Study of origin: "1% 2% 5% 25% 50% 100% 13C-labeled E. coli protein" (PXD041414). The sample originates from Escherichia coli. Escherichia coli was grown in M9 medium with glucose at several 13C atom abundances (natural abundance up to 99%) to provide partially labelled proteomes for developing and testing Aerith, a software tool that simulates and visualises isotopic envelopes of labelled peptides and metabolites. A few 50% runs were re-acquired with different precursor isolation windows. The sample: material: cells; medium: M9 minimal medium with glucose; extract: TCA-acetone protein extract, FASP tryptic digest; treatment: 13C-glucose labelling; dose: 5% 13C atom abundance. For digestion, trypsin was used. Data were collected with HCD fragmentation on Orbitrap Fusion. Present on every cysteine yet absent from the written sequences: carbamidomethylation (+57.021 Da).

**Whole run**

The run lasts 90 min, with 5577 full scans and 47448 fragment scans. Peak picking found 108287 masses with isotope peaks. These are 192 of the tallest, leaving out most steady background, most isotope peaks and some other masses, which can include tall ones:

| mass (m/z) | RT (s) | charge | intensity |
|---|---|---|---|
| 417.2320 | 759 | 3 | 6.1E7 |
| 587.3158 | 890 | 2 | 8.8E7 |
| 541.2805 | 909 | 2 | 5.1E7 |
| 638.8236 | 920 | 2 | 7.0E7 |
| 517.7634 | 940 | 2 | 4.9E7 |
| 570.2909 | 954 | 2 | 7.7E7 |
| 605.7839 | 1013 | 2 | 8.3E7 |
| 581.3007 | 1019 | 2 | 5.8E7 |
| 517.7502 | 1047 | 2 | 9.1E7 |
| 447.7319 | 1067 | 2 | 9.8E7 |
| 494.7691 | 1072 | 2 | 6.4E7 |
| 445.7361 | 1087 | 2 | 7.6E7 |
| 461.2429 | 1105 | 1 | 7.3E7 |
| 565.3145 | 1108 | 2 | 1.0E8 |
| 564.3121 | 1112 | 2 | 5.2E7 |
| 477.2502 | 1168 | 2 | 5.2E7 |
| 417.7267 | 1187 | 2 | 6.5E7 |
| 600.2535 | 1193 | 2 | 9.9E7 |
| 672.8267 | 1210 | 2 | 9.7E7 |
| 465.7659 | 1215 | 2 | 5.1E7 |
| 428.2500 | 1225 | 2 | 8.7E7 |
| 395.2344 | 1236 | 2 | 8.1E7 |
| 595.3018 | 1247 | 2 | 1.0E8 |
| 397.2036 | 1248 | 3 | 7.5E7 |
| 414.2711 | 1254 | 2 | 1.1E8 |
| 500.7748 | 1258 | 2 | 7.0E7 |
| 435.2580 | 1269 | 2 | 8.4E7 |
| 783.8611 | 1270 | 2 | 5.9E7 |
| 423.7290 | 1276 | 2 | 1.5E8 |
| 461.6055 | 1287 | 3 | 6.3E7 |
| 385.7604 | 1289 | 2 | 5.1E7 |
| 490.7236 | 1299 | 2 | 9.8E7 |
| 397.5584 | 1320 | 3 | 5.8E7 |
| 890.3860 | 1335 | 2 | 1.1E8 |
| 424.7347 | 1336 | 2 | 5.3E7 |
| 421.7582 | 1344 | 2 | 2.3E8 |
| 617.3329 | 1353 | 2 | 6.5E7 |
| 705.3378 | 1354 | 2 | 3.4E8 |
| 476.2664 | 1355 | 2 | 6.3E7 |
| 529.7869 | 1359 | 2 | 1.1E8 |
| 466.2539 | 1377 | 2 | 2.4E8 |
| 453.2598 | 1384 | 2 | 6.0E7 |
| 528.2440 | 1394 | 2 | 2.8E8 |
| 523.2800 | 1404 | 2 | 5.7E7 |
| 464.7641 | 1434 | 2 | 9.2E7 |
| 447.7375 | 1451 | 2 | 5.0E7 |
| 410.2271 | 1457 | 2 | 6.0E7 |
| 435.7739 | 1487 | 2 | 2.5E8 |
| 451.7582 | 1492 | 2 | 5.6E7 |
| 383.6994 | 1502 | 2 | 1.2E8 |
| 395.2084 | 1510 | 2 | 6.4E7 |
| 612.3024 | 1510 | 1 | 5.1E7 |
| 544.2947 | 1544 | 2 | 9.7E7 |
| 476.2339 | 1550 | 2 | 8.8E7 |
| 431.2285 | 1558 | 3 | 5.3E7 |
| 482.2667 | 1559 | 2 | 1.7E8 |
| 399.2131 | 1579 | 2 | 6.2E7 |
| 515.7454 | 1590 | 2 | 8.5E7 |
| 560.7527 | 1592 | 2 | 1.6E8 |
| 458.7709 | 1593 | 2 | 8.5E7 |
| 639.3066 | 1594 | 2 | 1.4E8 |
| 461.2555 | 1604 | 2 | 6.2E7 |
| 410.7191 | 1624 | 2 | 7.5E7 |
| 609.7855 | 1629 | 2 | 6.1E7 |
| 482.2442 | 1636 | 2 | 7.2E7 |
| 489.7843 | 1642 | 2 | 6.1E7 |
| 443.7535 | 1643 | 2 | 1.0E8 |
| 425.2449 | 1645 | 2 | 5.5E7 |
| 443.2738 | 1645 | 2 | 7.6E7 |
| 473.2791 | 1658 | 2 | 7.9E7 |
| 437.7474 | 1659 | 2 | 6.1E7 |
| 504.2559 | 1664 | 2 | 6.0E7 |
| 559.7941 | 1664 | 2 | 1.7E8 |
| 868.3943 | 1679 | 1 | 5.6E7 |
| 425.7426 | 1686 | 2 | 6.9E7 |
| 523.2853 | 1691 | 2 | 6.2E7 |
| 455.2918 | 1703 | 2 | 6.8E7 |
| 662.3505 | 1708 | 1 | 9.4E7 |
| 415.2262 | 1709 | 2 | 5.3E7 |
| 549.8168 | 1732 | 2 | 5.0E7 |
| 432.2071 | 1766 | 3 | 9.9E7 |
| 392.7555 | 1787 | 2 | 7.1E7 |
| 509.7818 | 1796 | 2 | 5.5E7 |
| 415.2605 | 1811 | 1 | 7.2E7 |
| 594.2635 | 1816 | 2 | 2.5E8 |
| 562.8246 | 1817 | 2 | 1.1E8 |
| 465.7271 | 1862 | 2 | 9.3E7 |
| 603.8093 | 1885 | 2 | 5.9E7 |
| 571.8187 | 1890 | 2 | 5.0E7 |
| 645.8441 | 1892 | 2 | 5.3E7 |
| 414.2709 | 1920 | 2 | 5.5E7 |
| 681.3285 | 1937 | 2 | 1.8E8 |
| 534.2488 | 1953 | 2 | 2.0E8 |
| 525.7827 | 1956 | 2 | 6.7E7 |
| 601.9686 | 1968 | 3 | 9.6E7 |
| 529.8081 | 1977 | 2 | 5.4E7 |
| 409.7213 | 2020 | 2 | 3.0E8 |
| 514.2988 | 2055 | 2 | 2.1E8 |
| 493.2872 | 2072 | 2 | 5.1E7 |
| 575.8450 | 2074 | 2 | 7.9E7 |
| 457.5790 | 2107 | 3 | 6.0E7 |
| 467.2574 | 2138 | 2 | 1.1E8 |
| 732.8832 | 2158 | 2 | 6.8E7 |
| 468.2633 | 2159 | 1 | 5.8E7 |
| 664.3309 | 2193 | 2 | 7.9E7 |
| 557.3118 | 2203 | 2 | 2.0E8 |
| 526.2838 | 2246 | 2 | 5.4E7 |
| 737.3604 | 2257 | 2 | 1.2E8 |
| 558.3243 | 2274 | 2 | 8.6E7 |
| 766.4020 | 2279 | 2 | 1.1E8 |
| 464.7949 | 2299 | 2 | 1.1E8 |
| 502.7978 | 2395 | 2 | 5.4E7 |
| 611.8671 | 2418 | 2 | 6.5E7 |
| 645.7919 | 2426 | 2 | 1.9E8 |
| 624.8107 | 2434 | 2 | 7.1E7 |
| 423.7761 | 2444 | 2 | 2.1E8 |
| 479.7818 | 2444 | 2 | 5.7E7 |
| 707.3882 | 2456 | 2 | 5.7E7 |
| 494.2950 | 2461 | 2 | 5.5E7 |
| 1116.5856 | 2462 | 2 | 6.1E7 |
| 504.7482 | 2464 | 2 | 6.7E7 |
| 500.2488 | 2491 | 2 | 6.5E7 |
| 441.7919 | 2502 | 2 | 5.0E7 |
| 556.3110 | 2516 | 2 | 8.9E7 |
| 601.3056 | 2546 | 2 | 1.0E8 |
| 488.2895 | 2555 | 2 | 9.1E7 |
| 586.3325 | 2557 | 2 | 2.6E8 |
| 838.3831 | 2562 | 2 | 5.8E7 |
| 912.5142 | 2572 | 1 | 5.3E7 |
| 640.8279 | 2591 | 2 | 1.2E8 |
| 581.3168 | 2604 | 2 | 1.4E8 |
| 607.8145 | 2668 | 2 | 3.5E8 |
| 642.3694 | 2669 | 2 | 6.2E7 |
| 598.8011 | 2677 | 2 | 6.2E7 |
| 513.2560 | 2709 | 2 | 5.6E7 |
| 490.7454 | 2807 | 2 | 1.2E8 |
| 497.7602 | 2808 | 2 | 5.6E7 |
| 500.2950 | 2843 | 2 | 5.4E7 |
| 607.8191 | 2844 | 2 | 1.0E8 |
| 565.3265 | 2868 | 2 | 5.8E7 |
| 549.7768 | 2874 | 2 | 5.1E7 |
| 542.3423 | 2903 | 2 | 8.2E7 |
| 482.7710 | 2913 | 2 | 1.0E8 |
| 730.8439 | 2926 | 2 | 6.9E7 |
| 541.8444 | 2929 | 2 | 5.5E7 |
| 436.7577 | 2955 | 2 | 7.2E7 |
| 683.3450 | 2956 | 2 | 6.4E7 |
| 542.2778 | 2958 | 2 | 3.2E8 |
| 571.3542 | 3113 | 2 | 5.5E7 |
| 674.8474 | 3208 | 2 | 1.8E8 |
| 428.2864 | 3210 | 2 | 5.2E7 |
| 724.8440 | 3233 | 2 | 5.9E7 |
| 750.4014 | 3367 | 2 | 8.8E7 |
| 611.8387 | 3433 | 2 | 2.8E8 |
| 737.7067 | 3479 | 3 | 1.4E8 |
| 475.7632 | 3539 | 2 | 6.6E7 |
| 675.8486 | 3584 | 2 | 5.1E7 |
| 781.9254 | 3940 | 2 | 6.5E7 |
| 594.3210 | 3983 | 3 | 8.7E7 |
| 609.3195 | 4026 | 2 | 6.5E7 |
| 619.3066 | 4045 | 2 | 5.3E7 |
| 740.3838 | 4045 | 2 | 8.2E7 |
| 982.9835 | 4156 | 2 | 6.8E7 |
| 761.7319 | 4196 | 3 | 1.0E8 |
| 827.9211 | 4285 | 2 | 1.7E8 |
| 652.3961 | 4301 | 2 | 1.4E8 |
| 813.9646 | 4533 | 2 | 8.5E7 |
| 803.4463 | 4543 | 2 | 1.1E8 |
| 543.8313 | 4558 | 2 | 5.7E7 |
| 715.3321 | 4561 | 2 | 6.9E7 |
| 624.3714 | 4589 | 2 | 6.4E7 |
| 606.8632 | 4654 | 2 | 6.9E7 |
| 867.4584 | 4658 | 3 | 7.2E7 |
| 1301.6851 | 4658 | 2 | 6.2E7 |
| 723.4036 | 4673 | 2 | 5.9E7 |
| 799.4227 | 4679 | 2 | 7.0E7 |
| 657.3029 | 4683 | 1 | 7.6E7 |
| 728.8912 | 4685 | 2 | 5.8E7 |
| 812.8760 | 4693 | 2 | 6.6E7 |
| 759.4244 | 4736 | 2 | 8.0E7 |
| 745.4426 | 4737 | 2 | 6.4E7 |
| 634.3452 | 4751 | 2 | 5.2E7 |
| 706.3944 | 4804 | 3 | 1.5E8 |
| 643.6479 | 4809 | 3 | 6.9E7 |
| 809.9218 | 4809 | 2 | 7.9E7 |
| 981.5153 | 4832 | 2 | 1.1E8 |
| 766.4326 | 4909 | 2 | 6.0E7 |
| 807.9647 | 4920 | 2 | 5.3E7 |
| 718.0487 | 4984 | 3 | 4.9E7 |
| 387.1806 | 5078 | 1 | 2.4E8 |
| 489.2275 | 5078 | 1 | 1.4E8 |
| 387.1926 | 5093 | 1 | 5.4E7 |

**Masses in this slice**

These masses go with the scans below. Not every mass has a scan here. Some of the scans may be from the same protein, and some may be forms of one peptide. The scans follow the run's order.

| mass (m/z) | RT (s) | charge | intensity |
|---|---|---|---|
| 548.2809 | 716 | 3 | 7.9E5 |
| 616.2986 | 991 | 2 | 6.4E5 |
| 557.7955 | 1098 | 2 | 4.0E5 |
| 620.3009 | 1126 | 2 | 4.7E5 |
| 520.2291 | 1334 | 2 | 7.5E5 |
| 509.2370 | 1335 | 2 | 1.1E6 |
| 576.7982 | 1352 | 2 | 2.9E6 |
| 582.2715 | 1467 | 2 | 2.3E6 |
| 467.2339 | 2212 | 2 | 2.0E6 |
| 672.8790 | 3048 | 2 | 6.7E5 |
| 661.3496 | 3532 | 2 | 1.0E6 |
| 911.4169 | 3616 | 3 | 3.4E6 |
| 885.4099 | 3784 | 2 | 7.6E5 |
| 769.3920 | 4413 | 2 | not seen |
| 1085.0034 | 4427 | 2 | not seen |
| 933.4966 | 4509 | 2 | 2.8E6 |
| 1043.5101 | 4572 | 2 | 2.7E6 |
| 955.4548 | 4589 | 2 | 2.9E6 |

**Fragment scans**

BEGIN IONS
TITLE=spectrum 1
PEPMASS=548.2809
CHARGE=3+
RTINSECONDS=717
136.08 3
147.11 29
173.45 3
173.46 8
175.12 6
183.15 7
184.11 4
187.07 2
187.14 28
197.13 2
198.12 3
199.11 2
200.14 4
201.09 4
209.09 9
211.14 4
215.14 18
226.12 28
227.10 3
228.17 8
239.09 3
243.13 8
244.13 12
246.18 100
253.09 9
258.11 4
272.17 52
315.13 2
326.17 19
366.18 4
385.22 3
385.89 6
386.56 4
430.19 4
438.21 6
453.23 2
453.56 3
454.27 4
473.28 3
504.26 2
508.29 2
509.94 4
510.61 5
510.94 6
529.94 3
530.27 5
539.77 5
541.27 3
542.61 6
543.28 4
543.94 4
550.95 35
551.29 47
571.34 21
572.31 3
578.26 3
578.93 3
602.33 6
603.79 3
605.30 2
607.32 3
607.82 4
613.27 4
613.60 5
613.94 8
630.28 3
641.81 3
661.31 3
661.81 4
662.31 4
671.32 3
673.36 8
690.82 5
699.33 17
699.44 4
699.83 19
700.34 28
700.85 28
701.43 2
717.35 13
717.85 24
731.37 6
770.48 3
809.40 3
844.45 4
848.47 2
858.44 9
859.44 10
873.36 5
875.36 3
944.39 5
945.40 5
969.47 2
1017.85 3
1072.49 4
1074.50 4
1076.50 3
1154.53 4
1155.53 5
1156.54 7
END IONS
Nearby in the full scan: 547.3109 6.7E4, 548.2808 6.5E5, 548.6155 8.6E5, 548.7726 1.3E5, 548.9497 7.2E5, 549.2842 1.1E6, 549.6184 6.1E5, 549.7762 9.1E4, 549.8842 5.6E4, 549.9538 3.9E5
Proposed sequence: DKGEAENEAKPIDVK (near certain)
Protein: NADH-quinone oxidoreductase subunit I (nuoI, P0AFD8)
Matched peaks: 147.11 (y1) | 226.12 (b2-H2O) | 227.10 (b2-NH3) | 228.17 (y2-H2O) | 244.13 (b2) | 246.18 (y2) | 258.11 (int(GEA)) | 315.13 (int(AEN)) | 326.17 (int(PID)) | 430.19 (b4) | 454.27 (int(KPID)) | 509.94 (y14^3+) | 542.61 (parent-NH3^3+) | 571.34 (y5) | 607.32 (y11^2+) | 607.82 (y11^2+ M+1) | 630.28 (b6) | 641.81 (b12^2+) | 690.82 (b13-NH3^2+) | 699.33 (b13^2+) | 699.44 (y6) | 699.83 (b13^2+ M+1) | 770.48 (y7) | 873.36 (b8) | 944.39 (b9) | 945.40 (b9 M+1) | 1072.49 (b10)

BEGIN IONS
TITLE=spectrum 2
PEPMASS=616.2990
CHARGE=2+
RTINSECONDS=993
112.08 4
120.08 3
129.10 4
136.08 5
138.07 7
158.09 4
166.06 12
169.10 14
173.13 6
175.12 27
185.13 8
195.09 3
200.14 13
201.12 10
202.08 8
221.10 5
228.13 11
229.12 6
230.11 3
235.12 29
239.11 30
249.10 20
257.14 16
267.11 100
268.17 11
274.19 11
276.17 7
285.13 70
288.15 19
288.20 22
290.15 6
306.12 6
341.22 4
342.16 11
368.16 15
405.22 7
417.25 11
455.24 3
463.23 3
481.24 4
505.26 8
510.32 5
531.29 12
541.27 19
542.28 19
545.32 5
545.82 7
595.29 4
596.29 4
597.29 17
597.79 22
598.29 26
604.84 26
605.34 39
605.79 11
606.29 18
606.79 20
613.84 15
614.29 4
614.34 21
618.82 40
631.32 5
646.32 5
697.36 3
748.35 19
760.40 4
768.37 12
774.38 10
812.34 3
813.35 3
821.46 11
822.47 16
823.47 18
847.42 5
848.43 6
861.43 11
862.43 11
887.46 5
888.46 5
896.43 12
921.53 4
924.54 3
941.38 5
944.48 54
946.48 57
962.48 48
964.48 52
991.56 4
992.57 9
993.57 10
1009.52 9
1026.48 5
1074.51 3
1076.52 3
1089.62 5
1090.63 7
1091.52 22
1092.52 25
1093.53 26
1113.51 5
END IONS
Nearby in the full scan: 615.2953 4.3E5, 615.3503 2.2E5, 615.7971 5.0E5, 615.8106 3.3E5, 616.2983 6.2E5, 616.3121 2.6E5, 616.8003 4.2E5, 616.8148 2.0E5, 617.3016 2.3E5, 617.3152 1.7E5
Proposed sequence: unknown

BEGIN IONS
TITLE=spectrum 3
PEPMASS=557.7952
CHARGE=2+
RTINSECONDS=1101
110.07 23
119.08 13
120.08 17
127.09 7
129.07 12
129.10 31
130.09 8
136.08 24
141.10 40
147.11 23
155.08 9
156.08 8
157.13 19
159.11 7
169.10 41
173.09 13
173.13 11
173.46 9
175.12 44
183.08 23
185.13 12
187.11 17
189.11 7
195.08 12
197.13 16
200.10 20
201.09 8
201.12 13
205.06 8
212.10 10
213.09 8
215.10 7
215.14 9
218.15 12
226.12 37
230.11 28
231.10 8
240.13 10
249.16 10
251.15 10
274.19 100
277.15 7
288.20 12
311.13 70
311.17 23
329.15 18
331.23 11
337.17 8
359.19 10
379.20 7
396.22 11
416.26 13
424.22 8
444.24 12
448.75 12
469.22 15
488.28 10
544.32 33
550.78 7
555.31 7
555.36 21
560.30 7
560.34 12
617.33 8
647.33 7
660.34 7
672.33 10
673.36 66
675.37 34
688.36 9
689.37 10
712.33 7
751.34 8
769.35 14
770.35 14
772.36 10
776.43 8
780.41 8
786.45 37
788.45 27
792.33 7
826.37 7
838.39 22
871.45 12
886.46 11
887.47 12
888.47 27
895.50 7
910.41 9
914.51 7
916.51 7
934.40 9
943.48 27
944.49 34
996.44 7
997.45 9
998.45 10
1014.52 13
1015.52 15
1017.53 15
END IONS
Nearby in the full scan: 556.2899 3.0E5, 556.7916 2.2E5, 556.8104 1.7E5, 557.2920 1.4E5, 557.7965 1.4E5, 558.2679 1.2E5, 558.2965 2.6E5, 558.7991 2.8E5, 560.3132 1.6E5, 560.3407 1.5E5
Proposed sequence: EAQIEQQLR (near certain)
Protein: Stationary phase-inducible protein CsiE (csiE, P54901)
Matched peaks: 173.09 (a2) | 175.12 (y1) | 183.08 (b2-H2O) | 201.09 (b2) | 288.20 (y2) | 311.13 (b3-H2O) | 329.15 (b3) | 416.26 (y3) | 424.22 (b4-H2O) | 448.75 (y7-H2O^2+) | 544.32 (y4) | 673.36 (y5) | 786.45 (y6) | 914.51 (y7)

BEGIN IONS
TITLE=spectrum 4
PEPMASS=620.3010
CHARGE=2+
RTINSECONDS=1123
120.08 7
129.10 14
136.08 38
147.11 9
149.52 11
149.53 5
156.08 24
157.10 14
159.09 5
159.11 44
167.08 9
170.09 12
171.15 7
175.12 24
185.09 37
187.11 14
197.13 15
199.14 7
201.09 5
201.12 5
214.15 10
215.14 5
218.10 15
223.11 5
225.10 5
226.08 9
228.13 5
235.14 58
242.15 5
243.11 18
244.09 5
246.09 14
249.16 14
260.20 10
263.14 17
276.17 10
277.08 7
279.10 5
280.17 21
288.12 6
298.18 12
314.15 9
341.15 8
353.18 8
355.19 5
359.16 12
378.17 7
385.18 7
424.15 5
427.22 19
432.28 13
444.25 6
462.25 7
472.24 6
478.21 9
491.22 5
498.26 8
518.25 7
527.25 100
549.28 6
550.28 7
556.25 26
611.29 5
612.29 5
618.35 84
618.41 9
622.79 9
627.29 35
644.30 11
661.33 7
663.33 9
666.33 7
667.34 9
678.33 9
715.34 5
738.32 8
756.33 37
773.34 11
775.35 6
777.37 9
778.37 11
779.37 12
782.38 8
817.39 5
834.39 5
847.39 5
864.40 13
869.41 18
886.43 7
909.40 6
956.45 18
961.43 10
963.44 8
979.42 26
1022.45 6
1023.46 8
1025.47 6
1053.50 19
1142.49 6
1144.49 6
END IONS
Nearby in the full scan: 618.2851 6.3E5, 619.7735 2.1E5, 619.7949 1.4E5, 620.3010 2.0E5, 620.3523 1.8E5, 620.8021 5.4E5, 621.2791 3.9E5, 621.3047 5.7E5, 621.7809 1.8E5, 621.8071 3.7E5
Proposed sequence: SVPSIEAGNAASH (near certain)
Protein: Ribonucleoside-diphosphate reductase 2 subunit alpha (nrdE, P39452)
Matched peaks: 156.08 (y1) | 159.11 (a2) | 187.11 (b2) | 225.10 (y2-H2O) | 243.11 (y2) | 280.17 (int(PSI-H2O)) | 298.18 (int(PSI)) | 314.15 (y3) | 353.18 (b4-H2O) | 385.18 (y4) | 427.22 (int(PSIE)) | 498.26 (int(PSIEA)) | 518.25 (y11-H2O^2+) | 527.25 (y11^2+) | 556.25 (y6) | 627.29 (y7) | 738.32 (y8-H2O) | 756.33 (y8) | 869.41 (y9) | 956.45 (y10) | 1053.50 (y11)

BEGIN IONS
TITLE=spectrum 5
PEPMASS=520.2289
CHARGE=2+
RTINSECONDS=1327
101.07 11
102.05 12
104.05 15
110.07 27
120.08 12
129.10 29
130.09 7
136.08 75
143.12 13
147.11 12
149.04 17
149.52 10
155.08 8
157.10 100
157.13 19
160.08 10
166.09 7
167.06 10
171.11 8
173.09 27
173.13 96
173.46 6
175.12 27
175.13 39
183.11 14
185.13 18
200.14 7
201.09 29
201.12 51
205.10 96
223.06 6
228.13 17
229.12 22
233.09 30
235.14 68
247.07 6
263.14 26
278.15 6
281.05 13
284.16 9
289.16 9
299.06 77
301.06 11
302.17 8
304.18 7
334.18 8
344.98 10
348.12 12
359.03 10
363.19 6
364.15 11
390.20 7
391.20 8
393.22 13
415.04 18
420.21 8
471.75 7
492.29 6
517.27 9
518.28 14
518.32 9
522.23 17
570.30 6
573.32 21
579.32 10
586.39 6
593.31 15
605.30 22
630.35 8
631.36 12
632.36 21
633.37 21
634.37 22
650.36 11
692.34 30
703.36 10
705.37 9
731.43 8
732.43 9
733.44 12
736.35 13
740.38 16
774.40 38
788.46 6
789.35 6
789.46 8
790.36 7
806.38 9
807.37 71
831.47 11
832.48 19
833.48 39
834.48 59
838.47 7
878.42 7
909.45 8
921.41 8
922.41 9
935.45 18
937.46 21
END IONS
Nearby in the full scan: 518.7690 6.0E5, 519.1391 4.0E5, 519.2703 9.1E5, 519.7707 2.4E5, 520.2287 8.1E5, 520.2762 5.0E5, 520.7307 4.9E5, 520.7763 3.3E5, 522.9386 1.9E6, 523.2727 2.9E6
Proposed sequence: TMDSPDFAR (likely)
Protein: Ribonucleoside-diphosphate reductase 2 subunit alpha (nrdE, P39452), if the peptide is right
Matched peaks: 104.05 (M immonium) | 120.08 (F immonium) | 175.12 (y1) | 205.10 (a2) | 233.09 (b2) | 348.12 (b3) | 393.22 (y3) | 605.30 (y5) | 692.34 (y6) | 789.35 (y7-H2O) | 807.37 (y7)

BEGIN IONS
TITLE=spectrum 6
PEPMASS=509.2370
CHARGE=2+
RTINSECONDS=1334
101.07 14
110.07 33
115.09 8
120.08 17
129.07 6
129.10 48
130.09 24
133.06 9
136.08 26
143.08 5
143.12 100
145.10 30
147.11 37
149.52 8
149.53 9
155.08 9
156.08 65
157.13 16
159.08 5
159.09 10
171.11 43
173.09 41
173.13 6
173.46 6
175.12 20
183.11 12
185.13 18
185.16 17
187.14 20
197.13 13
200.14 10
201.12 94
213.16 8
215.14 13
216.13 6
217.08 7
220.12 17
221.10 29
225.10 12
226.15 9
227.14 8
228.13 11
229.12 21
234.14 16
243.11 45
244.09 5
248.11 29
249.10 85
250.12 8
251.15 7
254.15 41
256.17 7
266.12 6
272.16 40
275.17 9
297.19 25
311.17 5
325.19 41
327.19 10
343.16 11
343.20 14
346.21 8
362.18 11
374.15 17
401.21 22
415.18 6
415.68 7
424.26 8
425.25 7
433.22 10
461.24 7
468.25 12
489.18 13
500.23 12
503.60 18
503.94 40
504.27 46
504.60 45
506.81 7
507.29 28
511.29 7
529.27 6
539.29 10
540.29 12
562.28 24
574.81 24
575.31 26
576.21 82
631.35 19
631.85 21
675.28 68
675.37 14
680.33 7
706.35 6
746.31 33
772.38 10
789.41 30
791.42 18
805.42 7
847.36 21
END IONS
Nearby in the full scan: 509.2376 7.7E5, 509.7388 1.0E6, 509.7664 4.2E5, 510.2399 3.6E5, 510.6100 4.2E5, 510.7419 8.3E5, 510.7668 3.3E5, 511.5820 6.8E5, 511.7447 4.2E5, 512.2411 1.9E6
Proposed sequence: GLTAVSDMSH (near certain)
Protein: Ribonucleoside-diphosphate reductase 2 subunit alpha (nrdE, P39452)
Matched peaks: 110.07 (H immonium) | 143.12 (a2) | 156.08 (y1) | 171.11 (b2) | 225.10 (y2-H2O) | 243.11 (y2) | 254.15 (b3-H2O) | 272.16 (b3) | 325.19 (b4-H2O) | 343.20 (b4) | 374.15 (y3) | 415.18 (y8-H2O^2+) | 415.68 (y8-H2O^2+ M+1) | 424.26 (b5-H2O) | 489.18 (y4) | 500.23 (parent-H2O^2+) | 511.29 (b6-H2O) | 576.21 (y5) | 675.28 (y6) | 746.31 (y7) | 847.36 (y8)

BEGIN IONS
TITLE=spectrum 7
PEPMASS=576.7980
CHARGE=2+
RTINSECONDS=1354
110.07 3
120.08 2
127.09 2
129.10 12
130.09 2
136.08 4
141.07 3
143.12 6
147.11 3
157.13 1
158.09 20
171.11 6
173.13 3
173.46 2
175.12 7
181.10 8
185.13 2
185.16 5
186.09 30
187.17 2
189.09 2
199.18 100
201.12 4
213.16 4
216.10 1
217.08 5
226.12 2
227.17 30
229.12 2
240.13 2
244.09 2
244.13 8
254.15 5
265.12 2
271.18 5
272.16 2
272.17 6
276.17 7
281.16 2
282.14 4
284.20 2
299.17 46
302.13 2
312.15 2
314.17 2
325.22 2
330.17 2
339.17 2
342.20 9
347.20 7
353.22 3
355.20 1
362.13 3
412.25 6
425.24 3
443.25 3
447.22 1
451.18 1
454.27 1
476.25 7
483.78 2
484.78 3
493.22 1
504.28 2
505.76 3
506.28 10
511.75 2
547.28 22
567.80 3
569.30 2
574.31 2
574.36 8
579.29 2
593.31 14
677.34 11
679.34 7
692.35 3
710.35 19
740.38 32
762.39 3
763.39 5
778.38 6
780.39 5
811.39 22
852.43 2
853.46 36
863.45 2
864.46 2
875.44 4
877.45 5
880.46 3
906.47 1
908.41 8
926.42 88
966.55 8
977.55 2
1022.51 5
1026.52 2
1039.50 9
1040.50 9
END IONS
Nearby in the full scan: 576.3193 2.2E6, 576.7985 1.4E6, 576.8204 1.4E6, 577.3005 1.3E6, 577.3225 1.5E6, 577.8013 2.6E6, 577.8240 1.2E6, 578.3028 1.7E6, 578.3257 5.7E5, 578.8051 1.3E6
Proposed sequence: IIDTYAEATR (near certain)
Protein: Ribonucleoside-diphosphate reductase 2 subunit alpha (nrdE, P39452)
Matched peaks: 136.08 (Y immonium) | 158.09 (y1-NH3) | 175.12 (y1) | 189.09 (int(DT-CO)) | 199.18 (a2) | 201.12 (int(ID-CO)) | 217.08 (int(DT)) | 227.17 (b2) | 229.12 (int(ID)) | 265.12 (int(TY)) | 276.17 (y2) | 302.13 (int(EAT)) | 312.15 (int(IDT-H2O)) | 330.17 (int(IDT)) | 342.20 (b3) | 347.20 (y3) | 425.24 (b4-H2O) | 443.25 (b4) | 451.18 (int(DTYA)) | 476.25 (y4) | 493.22 (int(IDTY)) | 547.28 (y5) | 567.80 (parent-H2O^2+) | 710.35 (y6) | 811.39 (y7) | 908.41 (y8-H2O) | 926.42 (y8) | 1039.50 (y9) | 1040.50 (y9 M+1)

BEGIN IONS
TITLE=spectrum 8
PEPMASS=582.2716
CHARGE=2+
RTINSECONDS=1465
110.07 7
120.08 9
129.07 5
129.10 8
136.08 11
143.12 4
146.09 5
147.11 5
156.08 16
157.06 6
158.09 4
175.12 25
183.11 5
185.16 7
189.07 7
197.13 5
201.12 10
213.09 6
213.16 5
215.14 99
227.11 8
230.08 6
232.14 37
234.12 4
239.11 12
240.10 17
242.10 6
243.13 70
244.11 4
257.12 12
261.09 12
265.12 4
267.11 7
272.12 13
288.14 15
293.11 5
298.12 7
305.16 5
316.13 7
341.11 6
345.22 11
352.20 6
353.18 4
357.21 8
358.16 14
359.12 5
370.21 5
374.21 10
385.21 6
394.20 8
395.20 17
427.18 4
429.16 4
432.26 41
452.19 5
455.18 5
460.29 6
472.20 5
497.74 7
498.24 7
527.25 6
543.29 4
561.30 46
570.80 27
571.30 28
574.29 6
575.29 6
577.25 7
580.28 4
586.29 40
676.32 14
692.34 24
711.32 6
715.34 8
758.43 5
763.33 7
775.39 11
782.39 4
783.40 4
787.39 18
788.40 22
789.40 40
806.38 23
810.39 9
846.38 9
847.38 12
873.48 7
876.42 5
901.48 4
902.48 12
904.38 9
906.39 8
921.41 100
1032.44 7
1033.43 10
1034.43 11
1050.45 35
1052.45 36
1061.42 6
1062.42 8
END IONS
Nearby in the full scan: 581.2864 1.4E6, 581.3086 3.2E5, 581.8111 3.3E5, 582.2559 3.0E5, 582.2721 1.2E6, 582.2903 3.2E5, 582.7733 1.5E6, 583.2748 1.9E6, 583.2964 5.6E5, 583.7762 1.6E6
Proposed sequence: IEDNMESIGR (near certain)
Protein: Ribonucleoside-diphosphate reductase 2 subunit alpha (nrdE, P39452)
Matched peaks: 158.09 (y1-NH3) | 175.12 (y1) | 183.11 (int(SI-H2O)) | 201.12 (int(SI)) | 215.14 (a2) | 230.08 (int(DN)) | 232.14 (y2) | 243.13 (b2) | 261.09 (int(ME)) | 341.11 (int(EDN-H2O)) | 345.22 (y3) | 358.16 (b3) | 359.12 (int(EDN)) | 432.26 (y4) | 455.18 (b4-NH3) | 472.20 (b4) | 543.29 (y5-H2O) | 561.30 (y5) | 692.34 (y6) | 806.38 (y7) | 904.38 (y8-NH3) | 921.41 (y8) | 1032.44 (y9-H2O) | 1050.45 (y9)

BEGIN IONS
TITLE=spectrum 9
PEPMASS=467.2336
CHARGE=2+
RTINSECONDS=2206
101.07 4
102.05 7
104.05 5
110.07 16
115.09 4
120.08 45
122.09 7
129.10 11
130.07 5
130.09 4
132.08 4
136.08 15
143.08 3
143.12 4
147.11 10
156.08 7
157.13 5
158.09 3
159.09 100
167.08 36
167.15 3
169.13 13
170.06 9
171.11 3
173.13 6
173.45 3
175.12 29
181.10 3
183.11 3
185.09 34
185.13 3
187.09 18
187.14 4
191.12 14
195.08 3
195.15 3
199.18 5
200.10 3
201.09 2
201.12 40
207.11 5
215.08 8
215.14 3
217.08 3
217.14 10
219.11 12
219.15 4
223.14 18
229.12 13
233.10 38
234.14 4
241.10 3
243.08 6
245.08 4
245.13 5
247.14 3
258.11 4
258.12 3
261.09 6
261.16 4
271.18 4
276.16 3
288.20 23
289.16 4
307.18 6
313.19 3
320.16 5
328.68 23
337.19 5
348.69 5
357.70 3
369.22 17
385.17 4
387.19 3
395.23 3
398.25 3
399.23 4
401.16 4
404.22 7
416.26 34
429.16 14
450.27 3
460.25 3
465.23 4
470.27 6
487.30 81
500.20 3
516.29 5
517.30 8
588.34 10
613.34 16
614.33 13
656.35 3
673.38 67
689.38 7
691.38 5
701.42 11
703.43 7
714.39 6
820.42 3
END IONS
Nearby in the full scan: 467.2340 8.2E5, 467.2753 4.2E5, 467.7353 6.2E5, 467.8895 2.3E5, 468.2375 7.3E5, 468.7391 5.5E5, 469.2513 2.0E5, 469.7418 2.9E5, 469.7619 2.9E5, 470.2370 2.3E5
Proposed sequence: EMWAQLR (near certain)
Protein: Ribonucleoside-diphosphate reductase 2 subunit alpha (nrdE, P39452)
Matched peaks: 101.07 (Q immonium) | 102.05 (a1) | 104.05 (M immonium) | 158.09 (y1-NH3) | 159.09 (W immonium) | 175.12 (y1) | 200.10 (int(AQ)) | 233.10 (a2) | 243.08 (b2-H2O) | 258.12 (int(WA)) | 261.09 (b2) | 271.18 (y2-NH3) | 288.20 (y2) | 313.19 (int(AQL)) | 328.68 (y5-NH3^2+) | 337.19 (y5^2+) | 398.25 (y3-H2O) | 399.23 (y3-NH3) | 416.26 (y3) | 429.16 (b3-H2O) | 470.27 (y4-NH3) | 487.30 (y4) | 500.20 (b4-H2O) | 656.35 (y5-NH3) | 673.38 (y5)
Likely interfering peptide: AFTPFPPR (2+), giving 219.11 (b2) | 369.22 (y3) | 516.29 (y4) | 613.34 (y5) | 714.39 (y6)

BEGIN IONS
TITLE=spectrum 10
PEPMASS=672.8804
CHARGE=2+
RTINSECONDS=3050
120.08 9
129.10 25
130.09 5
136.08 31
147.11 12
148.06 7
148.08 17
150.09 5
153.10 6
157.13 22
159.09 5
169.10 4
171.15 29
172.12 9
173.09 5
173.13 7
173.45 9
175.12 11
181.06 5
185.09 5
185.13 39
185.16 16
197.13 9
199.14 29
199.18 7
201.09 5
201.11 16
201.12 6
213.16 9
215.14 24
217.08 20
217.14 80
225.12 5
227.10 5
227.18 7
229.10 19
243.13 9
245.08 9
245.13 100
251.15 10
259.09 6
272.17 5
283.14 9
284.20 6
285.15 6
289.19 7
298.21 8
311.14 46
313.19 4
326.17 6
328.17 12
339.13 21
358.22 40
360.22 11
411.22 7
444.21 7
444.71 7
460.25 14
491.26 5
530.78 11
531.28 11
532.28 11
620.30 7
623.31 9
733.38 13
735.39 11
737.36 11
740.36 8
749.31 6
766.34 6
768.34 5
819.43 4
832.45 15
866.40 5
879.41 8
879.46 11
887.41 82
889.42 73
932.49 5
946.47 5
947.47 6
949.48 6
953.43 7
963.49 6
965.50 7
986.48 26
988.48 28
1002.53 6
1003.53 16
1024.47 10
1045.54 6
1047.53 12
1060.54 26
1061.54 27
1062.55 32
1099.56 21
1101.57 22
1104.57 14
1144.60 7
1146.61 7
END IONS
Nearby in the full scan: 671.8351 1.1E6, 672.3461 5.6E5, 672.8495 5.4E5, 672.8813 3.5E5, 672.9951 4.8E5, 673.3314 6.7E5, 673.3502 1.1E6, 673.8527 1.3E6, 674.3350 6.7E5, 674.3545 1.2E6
Proposed sequence: VVVVELEEEGIK selected as M+2 (toss-up)
Protein: L-Ala-D/L-Glu epimerase (ycjG, P51981), if the peptide is right
Matched peaks: 129.10 (y1-H2O) | 130.09 (y1-NH3) | 147.11 (y1) | 171.15 (a2) | 199.14 (b2) | 298.21 (b3) | 946.47 (y8) | 947.47 (y8 M+1) | 1045.54 (y9) | 1144.60 (y10)

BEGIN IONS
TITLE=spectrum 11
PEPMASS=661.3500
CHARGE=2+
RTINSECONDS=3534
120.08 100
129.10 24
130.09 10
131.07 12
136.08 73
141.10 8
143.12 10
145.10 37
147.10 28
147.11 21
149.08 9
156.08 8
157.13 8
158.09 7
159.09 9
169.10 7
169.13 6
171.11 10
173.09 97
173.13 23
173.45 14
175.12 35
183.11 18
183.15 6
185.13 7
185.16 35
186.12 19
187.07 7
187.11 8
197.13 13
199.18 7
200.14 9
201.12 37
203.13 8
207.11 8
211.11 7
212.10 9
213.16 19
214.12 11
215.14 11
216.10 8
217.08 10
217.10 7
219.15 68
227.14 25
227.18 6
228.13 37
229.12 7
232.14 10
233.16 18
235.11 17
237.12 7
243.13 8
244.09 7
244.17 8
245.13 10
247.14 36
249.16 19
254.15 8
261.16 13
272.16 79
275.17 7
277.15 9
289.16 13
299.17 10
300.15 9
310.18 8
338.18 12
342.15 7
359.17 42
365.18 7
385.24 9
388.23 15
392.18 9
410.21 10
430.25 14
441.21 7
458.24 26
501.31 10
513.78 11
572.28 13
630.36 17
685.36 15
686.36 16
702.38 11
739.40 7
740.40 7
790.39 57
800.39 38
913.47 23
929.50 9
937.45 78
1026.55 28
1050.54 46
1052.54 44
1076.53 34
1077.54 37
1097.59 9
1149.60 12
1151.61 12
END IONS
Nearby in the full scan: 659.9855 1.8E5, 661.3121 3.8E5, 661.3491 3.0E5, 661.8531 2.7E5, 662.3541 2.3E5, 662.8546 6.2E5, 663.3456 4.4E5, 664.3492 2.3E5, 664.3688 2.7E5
Proposed sequence: TAVLFCEIVNR (near certain)
Protein: Ribonuclease T (rnt, P66682)
Matched peaks: 120.08 (F immonium) | 145.10 (a2) | 158.09 (y1-NH3) | 173.09 (b2) | 175.12 (y1) | 244.17 (a3) | 254.15 (b3-H2O) | 272.16 (b3) | 289.16 (y2) | 385.24 (b4) | 388.23 (y3) | 501.31 (y4) | 630.36 (y5) | 790.39 (y6) | 937.45 (y7) | 1050.54 (y8) | 1149.60 (y9)

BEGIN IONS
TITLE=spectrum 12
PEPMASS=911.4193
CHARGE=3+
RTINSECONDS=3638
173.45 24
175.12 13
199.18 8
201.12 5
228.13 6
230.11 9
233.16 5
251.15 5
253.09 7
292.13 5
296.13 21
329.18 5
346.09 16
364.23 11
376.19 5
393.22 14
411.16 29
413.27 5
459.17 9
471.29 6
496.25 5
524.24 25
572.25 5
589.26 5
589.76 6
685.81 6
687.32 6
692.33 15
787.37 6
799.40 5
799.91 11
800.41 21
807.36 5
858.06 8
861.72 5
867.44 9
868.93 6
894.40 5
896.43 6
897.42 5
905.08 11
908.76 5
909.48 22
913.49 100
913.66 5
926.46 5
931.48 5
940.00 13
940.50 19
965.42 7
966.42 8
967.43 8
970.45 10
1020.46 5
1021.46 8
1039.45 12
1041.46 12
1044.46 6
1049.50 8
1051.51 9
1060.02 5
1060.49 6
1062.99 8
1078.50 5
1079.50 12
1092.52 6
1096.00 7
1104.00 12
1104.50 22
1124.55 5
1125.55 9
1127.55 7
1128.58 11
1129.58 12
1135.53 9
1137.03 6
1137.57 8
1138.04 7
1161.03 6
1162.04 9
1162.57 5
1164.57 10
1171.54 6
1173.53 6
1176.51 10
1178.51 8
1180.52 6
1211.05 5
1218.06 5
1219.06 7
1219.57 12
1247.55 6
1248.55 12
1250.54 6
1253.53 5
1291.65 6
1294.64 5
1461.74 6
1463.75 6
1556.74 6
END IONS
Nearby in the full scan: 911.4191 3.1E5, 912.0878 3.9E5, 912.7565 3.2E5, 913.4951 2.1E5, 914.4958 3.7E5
Proposed sequence: TGHDISCNLGSLNIAHTMDSPDFAR selected as M+3 (likely); TGHDISCNLGSLN(+0.98)IAHTMDSPDFAR selected as M+2 (long shot); TGHDISCN(+0.98)LGSLNIAHTMDSPDFAR selected as M+2 (long shot)
A deamidated peptide is hard to tell from a heavier isotope of the unmodified one.
Protein: Ribonucleoside-diphosphate reductase 2 subunit alpha (nrdE, P39452)
Matched peaks (best match): 175.12 (y1) | 296.13 (b3) | 393.22 (y3) | 411.16 (b4) | 496.25 (a5) | 524.24 (b5) | 692.33 (y6) | 807.36 (y7) | 896.43 (b17^2+) | 1039.45 (y9) | 1176.51 (y10) | 1247.55 (y11) | 1248.55 (y11 M+1)

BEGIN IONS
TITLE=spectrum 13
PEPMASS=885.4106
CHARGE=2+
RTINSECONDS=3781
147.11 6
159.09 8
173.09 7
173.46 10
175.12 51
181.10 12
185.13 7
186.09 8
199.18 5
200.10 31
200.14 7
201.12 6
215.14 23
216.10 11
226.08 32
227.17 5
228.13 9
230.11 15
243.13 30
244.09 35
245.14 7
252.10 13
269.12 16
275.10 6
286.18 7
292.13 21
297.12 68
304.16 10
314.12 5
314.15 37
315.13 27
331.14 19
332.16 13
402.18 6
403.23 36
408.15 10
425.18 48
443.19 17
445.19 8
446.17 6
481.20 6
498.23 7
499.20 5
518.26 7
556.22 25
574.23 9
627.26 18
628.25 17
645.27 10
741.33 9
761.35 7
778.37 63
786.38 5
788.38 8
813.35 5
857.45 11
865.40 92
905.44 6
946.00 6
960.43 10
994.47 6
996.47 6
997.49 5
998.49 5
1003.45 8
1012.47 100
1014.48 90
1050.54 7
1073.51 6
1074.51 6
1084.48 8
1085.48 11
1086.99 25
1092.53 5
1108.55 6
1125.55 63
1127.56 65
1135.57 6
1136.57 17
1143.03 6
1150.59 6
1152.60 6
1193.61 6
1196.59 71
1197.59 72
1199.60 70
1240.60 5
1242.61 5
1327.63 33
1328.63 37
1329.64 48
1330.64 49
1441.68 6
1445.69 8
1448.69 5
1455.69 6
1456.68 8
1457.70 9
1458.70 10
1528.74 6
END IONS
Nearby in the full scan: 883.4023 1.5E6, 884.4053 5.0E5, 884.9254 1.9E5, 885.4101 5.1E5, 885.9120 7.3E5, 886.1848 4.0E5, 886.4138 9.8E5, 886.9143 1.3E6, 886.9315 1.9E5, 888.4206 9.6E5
Proposed sequence: ENAQMALFSPYDVER (near certain)
Protein: Ribonucleoside-diphosphate reductase 2 subunit alpha (nrdE, P39452)
Matched peaks: 175.12 (y1) | 185.13 (int(AL)) | 186.09 (int(NA)) | 200.10 (int(AQ)) | 216.10 (a2) | 226.08 (b2-H2O) | 244.09 (b2) | 297.12 (b3-H2O) | 304.16 (y2) | 314.15 (int(NAQ)) | 315.13 (b3) | 331.14 (int(AQM)) | 402.18 (int(AQMA)) | 403.23 (y3) | 425.18 (b4-H2O) | 443.19 (b4) | 445.19 (int(NAQM)) | 498.23 (y8-NH3^2+) | 518.26 (y4) | 556.22 (b5-H2O) | 574.23 (b5) | 627.26 (b6-H2O) | 645.27 (b6) | 741.33 (b7-NH3) | 761.35 (y6-NH3) | 778.37 (y6) | 865.40 (y7) | 1012.47 (y8) | 1125.55 (y9) | 1196.59 (y10) | 1197.59 (y10 M+1) | 1327.63 (y11) | 1328.63 (y11 M+1) | 1329.64 (y11 M+2) | 1330.64 (y11 M+3) | 1455.69 (y12) | 1456.68 (y12 M+1) | 1457.70 (y12 M+2) | 1458.70 (y12 M+3)

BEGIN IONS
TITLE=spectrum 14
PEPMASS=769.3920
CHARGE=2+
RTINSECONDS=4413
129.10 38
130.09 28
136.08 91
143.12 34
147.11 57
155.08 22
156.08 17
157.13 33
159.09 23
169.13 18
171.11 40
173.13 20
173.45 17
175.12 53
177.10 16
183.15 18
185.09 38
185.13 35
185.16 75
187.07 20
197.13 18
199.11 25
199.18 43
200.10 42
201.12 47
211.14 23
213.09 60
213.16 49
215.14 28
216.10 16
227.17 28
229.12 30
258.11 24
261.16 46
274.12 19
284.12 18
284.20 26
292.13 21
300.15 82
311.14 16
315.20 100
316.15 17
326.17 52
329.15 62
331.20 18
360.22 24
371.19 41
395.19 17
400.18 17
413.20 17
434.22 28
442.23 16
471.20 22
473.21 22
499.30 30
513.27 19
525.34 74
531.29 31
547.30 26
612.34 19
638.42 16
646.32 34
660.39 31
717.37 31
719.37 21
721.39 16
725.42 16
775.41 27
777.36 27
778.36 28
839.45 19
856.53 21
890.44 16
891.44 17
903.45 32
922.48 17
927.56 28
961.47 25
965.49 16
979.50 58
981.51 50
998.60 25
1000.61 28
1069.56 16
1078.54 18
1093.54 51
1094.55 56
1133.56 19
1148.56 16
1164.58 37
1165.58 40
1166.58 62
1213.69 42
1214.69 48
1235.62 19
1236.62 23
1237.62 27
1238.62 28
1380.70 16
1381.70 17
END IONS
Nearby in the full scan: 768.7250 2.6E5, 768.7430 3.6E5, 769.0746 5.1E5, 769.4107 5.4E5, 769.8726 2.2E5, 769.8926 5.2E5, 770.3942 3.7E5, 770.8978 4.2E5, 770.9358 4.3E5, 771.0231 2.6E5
Proposed sequence: no reliable match

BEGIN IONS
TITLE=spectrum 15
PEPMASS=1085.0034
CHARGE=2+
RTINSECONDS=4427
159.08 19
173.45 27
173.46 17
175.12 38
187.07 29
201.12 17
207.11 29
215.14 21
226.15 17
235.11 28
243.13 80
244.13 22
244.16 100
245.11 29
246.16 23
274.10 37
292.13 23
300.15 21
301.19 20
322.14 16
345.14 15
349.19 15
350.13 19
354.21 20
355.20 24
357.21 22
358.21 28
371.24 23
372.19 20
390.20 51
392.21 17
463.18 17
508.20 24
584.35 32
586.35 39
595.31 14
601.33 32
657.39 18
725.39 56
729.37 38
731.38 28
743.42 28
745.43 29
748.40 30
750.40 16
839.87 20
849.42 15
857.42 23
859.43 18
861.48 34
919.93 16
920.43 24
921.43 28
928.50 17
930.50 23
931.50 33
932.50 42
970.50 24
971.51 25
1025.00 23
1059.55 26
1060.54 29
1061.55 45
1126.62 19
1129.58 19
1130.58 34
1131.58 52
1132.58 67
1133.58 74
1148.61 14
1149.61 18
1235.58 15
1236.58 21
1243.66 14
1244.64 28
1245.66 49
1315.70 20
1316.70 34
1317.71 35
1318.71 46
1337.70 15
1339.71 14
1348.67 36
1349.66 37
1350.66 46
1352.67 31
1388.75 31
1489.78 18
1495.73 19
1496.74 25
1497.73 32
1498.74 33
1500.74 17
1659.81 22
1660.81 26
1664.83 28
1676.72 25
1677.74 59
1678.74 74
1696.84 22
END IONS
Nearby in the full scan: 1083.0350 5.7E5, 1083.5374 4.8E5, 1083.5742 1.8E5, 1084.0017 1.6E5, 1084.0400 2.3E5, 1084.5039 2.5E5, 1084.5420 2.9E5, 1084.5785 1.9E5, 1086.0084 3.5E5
Proposed sequence: YASGEYFSQYLQGNWQPK selected as M+3 (very likely)
Protein: Ribonucleoside-diphosphate reductase 2 subunit alpha (nrdE, P39452)
Matched peaks: 207.11 (a2) | 226.15 (y2-H2O) | 235.11 (b2) | 244.16 (y2) | 322.14 (b3) | 354.21 (y3-H2O) | 355.20 (y3-NH3) | 508.20 (b5) | 729.37 (y6) | 857.42 (y7) | 970.50 (y8) | 971.51 (y8 M+1) | 1133.58 (y9) | 1348.67 (y11) | 1349.66 (y11 M+1) | 1350.66 (y11 M+2) | 1495.73 (y12) | 1496.74 (y12 M+1) | 1497.73 (y12 M+2) | 1498.74 (y12 M+3)

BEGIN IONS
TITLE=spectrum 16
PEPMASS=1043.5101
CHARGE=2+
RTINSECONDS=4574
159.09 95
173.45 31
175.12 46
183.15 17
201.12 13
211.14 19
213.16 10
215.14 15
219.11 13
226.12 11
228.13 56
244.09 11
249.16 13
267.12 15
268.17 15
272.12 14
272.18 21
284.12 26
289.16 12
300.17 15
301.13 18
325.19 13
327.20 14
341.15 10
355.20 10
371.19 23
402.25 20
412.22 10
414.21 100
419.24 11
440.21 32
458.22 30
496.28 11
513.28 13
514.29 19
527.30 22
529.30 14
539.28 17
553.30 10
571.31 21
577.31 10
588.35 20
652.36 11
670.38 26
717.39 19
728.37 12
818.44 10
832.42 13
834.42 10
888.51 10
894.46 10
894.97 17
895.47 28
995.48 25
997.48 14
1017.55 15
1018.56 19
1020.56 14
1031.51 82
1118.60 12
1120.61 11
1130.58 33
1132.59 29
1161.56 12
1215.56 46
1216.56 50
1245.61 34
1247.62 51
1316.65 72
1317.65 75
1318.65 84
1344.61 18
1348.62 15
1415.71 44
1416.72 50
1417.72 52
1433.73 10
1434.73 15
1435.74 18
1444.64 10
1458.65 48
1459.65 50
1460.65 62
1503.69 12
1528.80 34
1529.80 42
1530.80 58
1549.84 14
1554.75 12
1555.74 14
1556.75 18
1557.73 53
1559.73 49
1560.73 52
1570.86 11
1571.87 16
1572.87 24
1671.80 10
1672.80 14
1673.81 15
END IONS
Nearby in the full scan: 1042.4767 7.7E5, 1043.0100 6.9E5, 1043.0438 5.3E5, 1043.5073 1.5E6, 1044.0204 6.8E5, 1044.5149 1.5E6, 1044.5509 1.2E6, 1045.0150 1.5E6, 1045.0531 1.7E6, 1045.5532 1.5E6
Proposed sequence: LNWLVNEGYYDESVLNR selected as M+2 (near certain)
Protein: Ribonucleoside-diphosphate reductase 2 subunit alpha (nrdE, P39452)
Matched peaks: 159.09 (W immonium) | 175.12 (y1) | 228.13 (b2) | 289.16 (y2) | 327.20 (int(LVN)) | 402.25 (y3) | 414.21 (b3) | 513.28 (int(NWLV)) | 514.29 (int(NWLV) M+1) | 527.30 (b4) | 588.35 (y5) | 717.39 (y6) | 832.42 (y7) | 995.48 (y8) | 1215.56 (y10) | 1216.56 (y10 M+1) | 1344.61 (y11) | 1458.65 (y12) | 1459.65 (y12 M+1) | 1460.65 (y12 M+2)

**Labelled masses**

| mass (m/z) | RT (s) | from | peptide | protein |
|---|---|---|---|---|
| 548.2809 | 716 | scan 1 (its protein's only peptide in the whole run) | DKGEAENEAKPIDVK | nuoI (rests on one peptide) |
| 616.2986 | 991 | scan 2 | unlabelled | - |
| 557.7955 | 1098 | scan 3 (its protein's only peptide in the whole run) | EAQIEQQLR | csiE (rests on one peptide) |
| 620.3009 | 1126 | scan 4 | SVPSIEAGNAASH | nrdE |
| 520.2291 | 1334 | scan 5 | TMDSPDFAR (uncertain) | nrdE, if the peptide is right |
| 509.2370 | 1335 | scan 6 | GLTAVSDMSH | nrdE |
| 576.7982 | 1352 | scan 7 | IIDTYAEATR | nrdE |
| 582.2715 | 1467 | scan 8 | IEDNMESIGR | nrdE |
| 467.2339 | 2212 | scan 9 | EMWAQLR | nrdE |
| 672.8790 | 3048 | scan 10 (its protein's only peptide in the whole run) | VVVVELEEEGIK selected as M+2 (only a guess) | ycjG, if the peptide is right (rests on one peptide) |
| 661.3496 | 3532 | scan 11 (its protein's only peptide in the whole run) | TAVLFCEIVNR | rnt (rests on one peptide) |
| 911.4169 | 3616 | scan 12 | TGHDISCNLGSLNIAHTMDSPDFAR selected as M+3 (uncertain) | nrdE |
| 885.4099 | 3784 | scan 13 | ENAQMALFSPYDVER | nrdE |
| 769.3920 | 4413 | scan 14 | unlabelled | - |
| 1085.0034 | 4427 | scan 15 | YASGEYFSQYLQGNWQPK selected as M+3 | nrdE |
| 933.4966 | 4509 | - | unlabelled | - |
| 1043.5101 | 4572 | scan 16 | LNWLVNEGYYDESVLNR selected as M+2 | nrdE |
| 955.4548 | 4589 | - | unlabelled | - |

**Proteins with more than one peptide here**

- Scans 4, 6, 7, 8, 9, 12, 13, 15 and 16: 9 peptides of Ribonucleoside-diphosphate reductase 2 subunit alpha (nrdE, P39452). These scans cover residues 63-79, 183-192, 302-316, 409-433, 441-450, 453-465, 528-545, 564-570 and 646-655 of its 714 residues. Scan 5 may belong here too.